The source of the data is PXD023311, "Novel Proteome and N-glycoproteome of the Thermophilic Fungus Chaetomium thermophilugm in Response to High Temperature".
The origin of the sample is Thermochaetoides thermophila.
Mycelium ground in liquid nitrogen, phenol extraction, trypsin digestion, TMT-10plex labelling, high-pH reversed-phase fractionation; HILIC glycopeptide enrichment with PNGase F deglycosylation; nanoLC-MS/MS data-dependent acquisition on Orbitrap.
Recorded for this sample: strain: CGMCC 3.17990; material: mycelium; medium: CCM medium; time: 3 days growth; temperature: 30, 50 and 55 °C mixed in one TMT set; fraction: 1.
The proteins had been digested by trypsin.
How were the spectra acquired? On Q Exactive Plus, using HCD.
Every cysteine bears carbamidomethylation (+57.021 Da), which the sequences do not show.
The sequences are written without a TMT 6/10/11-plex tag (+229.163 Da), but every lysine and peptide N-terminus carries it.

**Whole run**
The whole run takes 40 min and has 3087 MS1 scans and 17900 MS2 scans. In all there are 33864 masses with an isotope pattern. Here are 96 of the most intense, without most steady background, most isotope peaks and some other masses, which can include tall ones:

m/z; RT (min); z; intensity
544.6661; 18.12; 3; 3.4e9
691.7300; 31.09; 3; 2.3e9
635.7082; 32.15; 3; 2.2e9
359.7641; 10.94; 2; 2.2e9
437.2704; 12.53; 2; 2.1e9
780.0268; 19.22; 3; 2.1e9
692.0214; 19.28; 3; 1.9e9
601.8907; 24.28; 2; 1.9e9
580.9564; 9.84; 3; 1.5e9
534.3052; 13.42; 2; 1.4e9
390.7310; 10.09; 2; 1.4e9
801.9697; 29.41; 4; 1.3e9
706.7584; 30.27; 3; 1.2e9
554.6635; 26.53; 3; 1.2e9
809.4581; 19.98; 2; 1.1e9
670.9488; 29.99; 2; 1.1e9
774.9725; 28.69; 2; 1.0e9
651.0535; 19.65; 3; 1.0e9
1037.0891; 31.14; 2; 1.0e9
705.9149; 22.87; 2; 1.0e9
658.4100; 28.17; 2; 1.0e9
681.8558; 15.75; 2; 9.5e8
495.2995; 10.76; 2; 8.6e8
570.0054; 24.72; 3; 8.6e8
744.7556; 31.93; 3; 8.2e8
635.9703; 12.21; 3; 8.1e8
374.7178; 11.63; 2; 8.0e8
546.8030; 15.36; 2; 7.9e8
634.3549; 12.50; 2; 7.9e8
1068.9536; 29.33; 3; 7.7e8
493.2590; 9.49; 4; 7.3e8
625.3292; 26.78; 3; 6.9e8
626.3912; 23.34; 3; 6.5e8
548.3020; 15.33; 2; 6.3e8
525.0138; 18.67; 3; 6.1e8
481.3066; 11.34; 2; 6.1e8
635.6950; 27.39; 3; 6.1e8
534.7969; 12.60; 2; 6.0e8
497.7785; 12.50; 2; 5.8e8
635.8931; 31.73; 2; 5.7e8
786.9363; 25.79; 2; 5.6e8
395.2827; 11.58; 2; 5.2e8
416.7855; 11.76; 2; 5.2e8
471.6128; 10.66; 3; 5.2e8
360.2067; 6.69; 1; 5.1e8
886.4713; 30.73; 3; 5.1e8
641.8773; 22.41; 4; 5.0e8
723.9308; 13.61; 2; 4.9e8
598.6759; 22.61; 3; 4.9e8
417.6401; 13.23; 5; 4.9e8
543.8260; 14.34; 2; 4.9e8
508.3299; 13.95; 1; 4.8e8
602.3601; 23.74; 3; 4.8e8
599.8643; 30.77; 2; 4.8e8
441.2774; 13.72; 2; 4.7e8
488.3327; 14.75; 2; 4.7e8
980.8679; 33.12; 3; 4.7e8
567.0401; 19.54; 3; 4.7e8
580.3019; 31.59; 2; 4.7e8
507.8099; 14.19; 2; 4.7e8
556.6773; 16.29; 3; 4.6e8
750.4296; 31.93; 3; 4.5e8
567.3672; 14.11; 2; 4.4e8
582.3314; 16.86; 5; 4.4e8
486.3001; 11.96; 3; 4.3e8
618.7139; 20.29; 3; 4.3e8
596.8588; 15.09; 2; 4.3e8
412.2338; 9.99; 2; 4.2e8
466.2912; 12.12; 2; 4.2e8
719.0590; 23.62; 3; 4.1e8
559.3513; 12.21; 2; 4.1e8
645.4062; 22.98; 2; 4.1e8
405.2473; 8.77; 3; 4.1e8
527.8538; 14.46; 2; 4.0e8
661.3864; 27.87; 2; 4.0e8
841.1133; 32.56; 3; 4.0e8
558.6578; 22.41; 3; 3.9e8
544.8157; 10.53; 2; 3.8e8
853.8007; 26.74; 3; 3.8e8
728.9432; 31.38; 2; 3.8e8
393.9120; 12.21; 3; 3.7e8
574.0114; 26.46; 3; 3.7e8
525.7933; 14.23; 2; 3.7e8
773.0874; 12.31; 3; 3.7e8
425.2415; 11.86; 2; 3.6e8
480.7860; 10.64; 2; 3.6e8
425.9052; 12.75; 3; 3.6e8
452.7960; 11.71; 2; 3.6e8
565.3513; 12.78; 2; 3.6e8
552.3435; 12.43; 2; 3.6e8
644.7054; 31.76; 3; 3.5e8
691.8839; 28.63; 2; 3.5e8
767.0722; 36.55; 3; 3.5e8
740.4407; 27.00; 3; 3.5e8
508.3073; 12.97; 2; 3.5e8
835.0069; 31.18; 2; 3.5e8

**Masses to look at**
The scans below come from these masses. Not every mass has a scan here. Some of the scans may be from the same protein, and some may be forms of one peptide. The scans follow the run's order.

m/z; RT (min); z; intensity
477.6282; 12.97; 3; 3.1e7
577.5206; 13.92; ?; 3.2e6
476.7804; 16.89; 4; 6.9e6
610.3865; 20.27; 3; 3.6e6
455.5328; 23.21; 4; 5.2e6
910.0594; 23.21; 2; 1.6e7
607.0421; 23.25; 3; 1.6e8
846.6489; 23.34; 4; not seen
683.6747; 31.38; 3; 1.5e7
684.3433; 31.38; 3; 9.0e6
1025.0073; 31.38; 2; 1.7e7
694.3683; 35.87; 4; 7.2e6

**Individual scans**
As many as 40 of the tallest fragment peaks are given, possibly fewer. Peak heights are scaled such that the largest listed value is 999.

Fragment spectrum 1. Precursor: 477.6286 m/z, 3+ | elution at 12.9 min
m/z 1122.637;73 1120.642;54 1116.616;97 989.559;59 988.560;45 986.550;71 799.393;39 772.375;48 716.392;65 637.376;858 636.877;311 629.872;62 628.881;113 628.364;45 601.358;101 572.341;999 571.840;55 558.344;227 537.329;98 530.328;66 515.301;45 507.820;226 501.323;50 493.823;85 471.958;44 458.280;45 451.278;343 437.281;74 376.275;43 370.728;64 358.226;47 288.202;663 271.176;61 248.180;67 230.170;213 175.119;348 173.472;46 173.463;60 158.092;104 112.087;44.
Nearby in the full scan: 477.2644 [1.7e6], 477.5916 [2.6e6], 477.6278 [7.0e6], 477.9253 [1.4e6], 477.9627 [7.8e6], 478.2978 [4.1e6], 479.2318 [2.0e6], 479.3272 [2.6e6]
Rank 1: QKGEIELR (prob. 99%)
Source protein: alpha-glucosidase (CTHT_0064960, G0SG42, Chaetomium thermophilum)
Ion assignments:
ion	m/z
y1	175.119
y2	288.202
y4	530.328
y6	716.392
y7^2+	537.329
b1	358.226
b4^2+	451.278
b5^2+	507.820
b6^2+	572.341
b7^2+	628.881
y1-17	158.092
y2-17	271.176
precursor-17^3+	471.958
immonium R-17	112.087
whole tag	230.170

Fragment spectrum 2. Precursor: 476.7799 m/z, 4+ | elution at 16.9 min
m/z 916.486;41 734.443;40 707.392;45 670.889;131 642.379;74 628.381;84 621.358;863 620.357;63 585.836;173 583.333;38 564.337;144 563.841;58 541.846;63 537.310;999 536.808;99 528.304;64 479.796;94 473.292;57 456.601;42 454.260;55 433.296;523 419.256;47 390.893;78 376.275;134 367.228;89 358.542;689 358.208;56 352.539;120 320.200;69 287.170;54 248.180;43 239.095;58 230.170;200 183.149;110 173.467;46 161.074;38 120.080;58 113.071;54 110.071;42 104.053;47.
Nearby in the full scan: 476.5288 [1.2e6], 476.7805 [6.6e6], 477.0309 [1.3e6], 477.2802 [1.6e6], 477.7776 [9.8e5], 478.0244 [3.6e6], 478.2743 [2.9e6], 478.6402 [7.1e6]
Rank 1: HSFKDPIGMGK (prob. 99%)
Source protein: alpha-glucosidase (CTHT_0064960, G0SG42, Chaetomium thermophilum)
Ion assignments:
ion	m/z
y1	376.275
y2	433.296
y3	564.337
y4	621.358
y5	734.443
b1	367.228
b2	454.260
b4^2+	479.796
b4^3+	320.200
b5^2+	537.310
b5^3+	358.542
b6^2+	585.836
b6^3+	390.893
b7^2+	642.379
b8^2+	670.889
b5-18^2+	528.304
int(KD)	473.292
int(FKD)	620.357
int(SFKD)	707.392
immonium M	104.053
immonium H	110.071
immonium F	120.080
whole tag	230.170

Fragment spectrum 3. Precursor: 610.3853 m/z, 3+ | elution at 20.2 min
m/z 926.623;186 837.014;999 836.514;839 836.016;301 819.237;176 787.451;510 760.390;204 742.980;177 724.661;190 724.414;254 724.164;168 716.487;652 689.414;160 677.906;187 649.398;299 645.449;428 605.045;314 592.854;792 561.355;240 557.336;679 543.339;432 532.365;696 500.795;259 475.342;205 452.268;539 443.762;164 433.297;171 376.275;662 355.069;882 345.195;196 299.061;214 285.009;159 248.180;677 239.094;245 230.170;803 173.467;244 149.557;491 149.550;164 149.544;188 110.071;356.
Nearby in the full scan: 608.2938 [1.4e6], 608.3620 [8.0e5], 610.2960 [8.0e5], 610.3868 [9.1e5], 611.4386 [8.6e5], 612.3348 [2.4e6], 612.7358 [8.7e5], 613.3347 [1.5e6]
Rank 1: DSKNPLALGVK (prob. 99%)
Source protein: alpha-glucosidase (CTHT_0064960, G0SG42, Chaetomium thermophilum)
Ion assignments:
ion	m/z
y1	376.275
y2	475.342
y3	532.365
y4	645.449
y5	716.487
y7	926.623
y10^2+	742.980
b1	345.195
b4^2+	452.268
b5^2+	500.795
b6^2+	557.336
b7^2+	592.854
b8^2+	649.398
b9^2+	677.906
whole tag	230.170

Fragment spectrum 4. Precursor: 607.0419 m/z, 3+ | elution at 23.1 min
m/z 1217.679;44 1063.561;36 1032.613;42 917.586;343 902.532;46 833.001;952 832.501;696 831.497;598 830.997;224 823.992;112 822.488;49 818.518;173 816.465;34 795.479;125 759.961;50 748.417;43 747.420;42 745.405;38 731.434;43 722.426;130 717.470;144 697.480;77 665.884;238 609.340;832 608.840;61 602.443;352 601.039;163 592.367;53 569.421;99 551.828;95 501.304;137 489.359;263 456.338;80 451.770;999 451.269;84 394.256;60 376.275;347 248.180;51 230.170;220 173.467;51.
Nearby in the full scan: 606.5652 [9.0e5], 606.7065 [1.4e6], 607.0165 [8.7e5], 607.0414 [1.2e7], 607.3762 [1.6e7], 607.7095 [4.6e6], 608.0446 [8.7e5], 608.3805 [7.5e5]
Rank 1: AKEDVTDLLK (prob. 99%)
Source protein: serine--tRNA ligase (CTHT_0028030, G0S7G2, Chaetomium thermophilum)
Ion assignments:
ion	m/z
y1	376.275
y2	489.359
y3	602.443
y4	717.470
y5	818.518
y6	917.586
y7	1032.613
y9^2+	759.961
b3^2+	394.256
b4	902.532
b4^2+	451.770
b5^2+	501.304
b6^2+	551.828
b7	1217.679
b7^2+	609.340
b8^2+	665.884
b9^2+	722.426
precursor-18^3+	601.039
whole tag	230.170

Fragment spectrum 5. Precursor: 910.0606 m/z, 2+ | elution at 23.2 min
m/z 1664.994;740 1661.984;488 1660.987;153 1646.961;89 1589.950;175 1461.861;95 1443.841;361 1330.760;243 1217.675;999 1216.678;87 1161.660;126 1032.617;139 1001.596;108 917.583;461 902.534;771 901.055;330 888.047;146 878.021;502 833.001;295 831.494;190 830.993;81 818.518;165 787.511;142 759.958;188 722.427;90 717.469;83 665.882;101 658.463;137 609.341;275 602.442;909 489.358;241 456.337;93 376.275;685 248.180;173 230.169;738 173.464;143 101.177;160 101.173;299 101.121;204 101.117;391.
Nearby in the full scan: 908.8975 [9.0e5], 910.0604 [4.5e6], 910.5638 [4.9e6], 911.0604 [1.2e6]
The same neutral mass as scan 4, at another charge and at about the same time. The peaks in common include that scan's y1, y2, y3, y4, y5, y6, y7 and y9^2+.
Rank 1: AKEDVTDLLK (prob. 99%)
Source protein: serine--tRNA ligase (CTHT_0028030, G0S7G2, Chaetomium thermophilum)
Ion assignments:
ion	m/z
y1	376.275
y2	489.358
y3	602.442
y4	717.469
y5	818.518
y6	917.583
y7	1032.617
y8	1161.660
y9^2+	759.958
b2	658.463
b3	787.511
b4	902.534
b5	1001.596
b7	1217.675
b7^2+	609.341
b8	1330.760
b8^2+	665.882
b9	1443.841
b9^2+	722.427
precursor-18^2+	901.055
whole tag	230.169

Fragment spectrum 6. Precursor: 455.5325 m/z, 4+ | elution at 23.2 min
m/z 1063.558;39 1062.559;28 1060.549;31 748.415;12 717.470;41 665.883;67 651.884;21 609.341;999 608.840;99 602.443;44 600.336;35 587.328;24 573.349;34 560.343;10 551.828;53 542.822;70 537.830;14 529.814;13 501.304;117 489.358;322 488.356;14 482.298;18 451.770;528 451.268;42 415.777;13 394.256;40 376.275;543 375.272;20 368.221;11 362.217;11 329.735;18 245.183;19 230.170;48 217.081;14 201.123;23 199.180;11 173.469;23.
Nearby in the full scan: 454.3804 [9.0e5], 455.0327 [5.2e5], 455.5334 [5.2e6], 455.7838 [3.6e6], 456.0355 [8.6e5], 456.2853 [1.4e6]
Same neutral mass as scan 4, at another charge and at about the same time. The peaks in common include that scan's b5^2+, b6^2+, b7^2+, b8^2+, y1, y2, y3 and y4.
Rank 1: AKEDVTDLLK (prob. 99%)
Source protein: serine--tRNA ligase (CTHT_0028030, G0S7G2, Chaetomium thermophilum)
Ion assignments:
ion	m/z
y1	376.275
y2	489.358
y2^2+	245.183
y3	602.443
y4	717.470
b2^2+	329.735
b3^2+	394.256
b4^2+	451.770
b5^2+	501.304
b6^2+	551.828
b7^2+	609.341
b8^2+	665.883
b6-18^2+	542.822
b7-18^2+	600.336
int(VT)	201.123
int(TD)	217.081
whole tag	230.170

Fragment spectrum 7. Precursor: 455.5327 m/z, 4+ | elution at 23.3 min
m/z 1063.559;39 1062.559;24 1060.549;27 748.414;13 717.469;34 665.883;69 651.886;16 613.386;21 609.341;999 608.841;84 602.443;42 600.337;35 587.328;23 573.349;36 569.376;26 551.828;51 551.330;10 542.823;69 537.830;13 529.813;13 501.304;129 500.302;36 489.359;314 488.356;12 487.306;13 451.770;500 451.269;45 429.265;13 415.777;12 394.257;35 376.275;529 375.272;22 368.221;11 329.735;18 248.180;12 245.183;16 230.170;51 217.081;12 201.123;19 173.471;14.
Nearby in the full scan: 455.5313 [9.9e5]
Same precursor as scan 6 and at about the same time. Recurring here: scan 6's b6^2+, b7^2+, b8^2+, y1, y2, y2^2+, y3 and y4.
Rank 1: AKEDVTDLLK (prob. 99%)
Source protein: serine--tRNA ligase (CTHT_0028030, G0S7G2, Chaetomium thermophilum)
Ion assignments:
ion	m/z
y1	376.275
y2	489.359
y2^2+	245.183
y3	602.443
y4	717.469
b2^2+	329.735
b3^2+	394.257
b4^2+	451.770
b5^2+	501.304
b6^2+	551.828
b7^2+	609.341
b8^2+	665.883
b6-18^2+	542.823
b7-18^2+	600.337
int(VT)	201.123
int(TD)	217.081
int(KE)	487.306
whole tag	230.170

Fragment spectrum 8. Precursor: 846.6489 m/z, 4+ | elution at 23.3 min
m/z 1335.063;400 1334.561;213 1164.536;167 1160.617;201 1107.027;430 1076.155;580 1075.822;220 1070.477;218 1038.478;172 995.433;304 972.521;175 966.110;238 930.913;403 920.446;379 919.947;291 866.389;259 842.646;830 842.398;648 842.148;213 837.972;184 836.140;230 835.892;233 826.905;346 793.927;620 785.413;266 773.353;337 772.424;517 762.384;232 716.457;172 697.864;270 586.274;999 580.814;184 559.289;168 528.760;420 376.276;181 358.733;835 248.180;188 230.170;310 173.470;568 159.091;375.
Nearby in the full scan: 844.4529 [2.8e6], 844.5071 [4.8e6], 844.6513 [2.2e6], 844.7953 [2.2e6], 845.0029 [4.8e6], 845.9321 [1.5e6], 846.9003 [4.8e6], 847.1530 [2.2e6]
Rank 1: EEAPREDDSTWWEESFGGNTDSKPR (prob. 90%)
Source protein: alpha-glucosidase (CTHT_0064960, G0SG42, Chaetomium thermophilum)
Ion assignments:
ion	m/z
y4	716.457
y4^2+	358.733
y9	1160.617
y9^2+	580.814
y11^2+	697.864
y12^2+	762.384
y13^2+	826.905
y14^2+	919.947
y17^2+	1107.027
y18^2+	1164.536
y23^3+	966.110
b3	559.289
b7^2+	528.760
b8^2+	586.274
b11^2+	773.353
b12^2+	866.389
b13^2+	930.913
b14^2+	995.433
b21^2+	1334.561
precursor-18^4+	842.148
precursor-17^4+	842.398
immonium W	159.091
whole tag	230.170
precursor-17^4+ 13C	842.646
y14^2+ 13C	920.446
b21^2+ 13C	1335.063

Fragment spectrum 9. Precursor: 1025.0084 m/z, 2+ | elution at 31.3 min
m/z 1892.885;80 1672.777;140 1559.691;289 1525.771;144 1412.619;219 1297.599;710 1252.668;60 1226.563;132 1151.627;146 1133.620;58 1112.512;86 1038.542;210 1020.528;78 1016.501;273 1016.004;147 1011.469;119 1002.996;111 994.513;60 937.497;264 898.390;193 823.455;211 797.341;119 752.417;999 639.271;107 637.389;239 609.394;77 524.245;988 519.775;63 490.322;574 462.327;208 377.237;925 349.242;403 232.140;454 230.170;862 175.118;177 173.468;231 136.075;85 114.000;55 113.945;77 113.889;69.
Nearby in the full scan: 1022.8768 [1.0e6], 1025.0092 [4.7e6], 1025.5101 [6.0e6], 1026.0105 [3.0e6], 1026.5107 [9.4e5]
Rank 1: FIFDANTLTSADYEGR (prob. 99%)
Source protein: alpha-glucosidase (CTHT_0064960, G0SG42, Chaetomium thermophilum)
Ion assignments:
ion	m/z
y1	175.118
y2	232.140
y4	524.245
y5	639.271
y7	797.341
y8	898.390
y9	1011.469
y10	1112.512
y11	1226.563
y12	1297.599
y13	1412.619
y14	1559.691
y15	1672.777
b1	377.237
b2	490.322
b3	637.389
b4	752.417
b5	823.455
b6	937.497
b7	1038.542
b8	1151.627
b9	1252.668
b12	1525.771
b7-18	1020.528
b8-18	1133.620
a1	349.242
a2	462.327
a3	609.394
precursor-18^2+	1016.004
precursor-17^2+	1016.501
immonium Y	136.075
whole tag	230.170

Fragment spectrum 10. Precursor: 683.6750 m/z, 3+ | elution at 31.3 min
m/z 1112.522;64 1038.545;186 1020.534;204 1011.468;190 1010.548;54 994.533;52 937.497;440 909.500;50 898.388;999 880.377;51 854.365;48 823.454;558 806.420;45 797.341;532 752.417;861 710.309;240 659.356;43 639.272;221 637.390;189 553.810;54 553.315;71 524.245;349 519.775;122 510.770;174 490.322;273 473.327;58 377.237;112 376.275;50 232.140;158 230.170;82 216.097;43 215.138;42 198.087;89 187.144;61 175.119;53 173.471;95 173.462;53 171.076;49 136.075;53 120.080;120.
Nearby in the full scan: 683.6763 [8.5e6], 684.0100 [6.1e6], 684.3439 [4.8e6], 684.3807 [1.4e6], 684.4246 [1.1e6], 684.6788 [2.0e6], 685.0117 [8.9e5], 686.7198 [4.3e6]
Same neutral mass as scan 9, in a different charge state and at about the same time. Shared peaks include that scan's y1, y2, y4, y5, y7, y8, y9 and y10.
Rank 1: FIFDANTLTSADYEGR (prob. 99%)
Source protein: alpha-glucosidase (CTHT_0064960, G0SG42, Chaetomium thermophilum)
Ion assignments:
ion	m/z
y1	175.119
y2	232.140
y4	524.245
y5	639.272
y6	710.309
y7	797.341
y8	898.388
y9	1011.468
y10	1112.522
b1	377.237
b2	490.322
b3	637.390
b4	752.417
b5	823.454
b6	937.497
b7	1038.545
y8-18	880.377
b7-18	1020.534
a6	909.500
a7	1010.548
int(TL-28)	187.144
int(NT-18)	198.087
int(TL)	215.138
int(NT)	216.097
immonium F	120.080
immonium Y	136.075
whole tag	230.170

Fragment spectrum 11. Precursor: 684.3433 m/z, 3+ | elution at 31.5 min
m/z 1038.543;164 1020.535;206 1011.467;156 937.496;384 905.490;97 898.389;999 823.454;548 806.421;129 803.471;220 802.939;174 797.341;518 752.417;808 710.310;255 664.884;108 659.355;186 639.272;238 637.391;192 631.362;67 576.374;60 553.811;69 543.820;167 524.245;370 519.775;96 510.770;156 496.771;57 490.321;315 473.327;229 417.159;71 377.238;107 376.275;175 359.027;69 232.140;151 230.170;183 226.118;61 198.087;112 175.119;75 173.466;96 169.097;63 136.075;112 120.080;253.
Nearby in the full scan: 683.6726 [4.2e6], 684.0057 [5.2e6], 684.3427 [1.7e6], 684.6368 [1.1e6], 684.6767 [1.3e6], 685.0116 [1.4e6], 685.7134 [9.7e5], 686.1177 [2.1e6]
Rank 1: FIFDANTLTSADYEGR picked at isotope +2 (prob. 99%)
Source protein: alpha-glucosidase (CTHT_0064960, G0SG42, Chaetomium thermophilum)
Ion assignments:
ion	m/z
y1	175.119
y2	232.140
y4	524.245
y5	639.272
y6	710.310
y7	797.341
y8	898.389
y9	1011.467
b1	377.238
b2	490.321
b3	637.391
b4	752.417
b5	823.454
b6	937.496
b7	1038.543
b7-18	1020.535
immonium F	120.080
immonium Y	136.075
whole tag	230.170

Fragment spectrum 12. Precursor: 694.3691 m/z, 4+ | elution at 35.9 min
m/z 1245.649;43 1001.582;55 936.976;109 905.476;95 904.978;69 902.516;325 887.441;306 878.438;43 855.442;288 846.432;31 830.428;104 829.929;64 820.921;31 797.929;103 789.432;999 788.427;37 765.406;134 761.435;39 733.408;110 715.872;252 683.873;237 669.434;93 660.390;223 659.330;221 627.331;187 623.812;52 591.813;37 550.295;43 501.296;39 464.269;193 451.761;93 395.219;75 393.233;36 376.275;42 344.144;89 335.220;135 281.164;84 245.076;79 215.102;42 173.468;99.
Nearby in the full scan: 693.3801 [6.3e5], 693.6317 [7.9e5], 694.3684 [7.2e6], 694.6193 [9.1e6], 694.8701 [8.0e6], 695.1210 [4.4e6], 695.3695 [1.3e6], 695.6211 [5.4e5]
Rank 1: YAPVEIVDEVIAM(ox)WEDHRK (prob. 99%)
Source protein: serine--tRNA ligase (CTHT_0028030, G0S7G2, Chaetomium thermophilum)
Ion assignments:
ion	m/z
y1	376.275
y3	669.434
y3^2+	335.220
y6^2+	550.295
y7^2+	623.812
y8^2+	659.330
y9^2+	715.872
y10^2+	765.406
y11^2+	829.929
y12^2+	887.441
y13^2+	936.976
b1	393.233
b2	464.269
b4	660.390
b5	789.432
b6	902.516
b7	1001.582
b9	1245.649
y7-64^2+	591.813
y8-64^2+	627.331
y9-64^2+	683.873
y10-64^2+	733.408
y11-64^2+	797.929
y11-18^2+	820.921
y12-64^2+	855.442
y12-18^2+	878.438
y13-64^2+	904.978
a5	761.435
int(VD)	215.102
int(DE)	245.076
int(VDE)	344.144
y11^2+ 13C	830.428
y13-64^2+ 13C	905.476

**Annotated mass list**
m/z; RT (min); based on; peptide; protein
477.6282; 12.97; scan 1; QKGEIELR; alpha-glucosidase (G0SG42)
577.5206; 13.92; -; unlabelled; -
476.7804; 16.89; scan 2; HSFKDPIGMGK; alpha-glucosidase (G0SG42)
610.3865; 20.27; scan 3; DSKNPLALGVK; alpha-glucosidase (G0SG42)
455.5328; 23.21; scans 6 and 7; AKEDVTDLLK; serine--tRNA ligase (G0S7G2)
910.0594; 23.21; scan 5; AKEDVTDLLK; serine--tRNA ligase (G0S7G2)
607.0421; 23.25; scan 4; AKEDVTDLLK; serine--tRNA ligase (G0S7G2)
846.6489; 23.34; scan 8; EEAPREDDSTWWEESFGGNTDSKPR; alpha-glucosidase (G0SG42)
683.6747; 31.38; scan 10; FIFDANTLTSADYEGR; alpha-glucosidase (G0SG42)
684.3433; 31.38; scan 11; FIFDANTLTSADYEGR picked at isotope +2; alpha-glucosidase (G0SG42)
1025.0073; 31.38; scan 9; FIFDANTLTSADYEGR; alpha-glucosidase (G0SG42)
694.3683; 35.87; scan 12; YAPVEIVDEVIAM(ox)WEDHRK; serine--tRNA ligase (G0S7G2)

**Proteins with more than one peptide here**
- Scans 1, 2, 3, 8, 9, 10 and 11: 5 peptides of alpha-glucosidase (CTHT_0064960, G0SG42, Chaetomium thermophilum). These scans cover residues 118-125, 230-254, 350-360, 458-468 and 881-896 of its 977 residues.
- Scans 4, 5, 6, 7 and 12: 2 peptides of serine--tRNA ligase (CTHT_0028030, G0S7G2, Chaetomium thermophilum). These scans cover residues 26-44 and 59-68 of its 439 residues.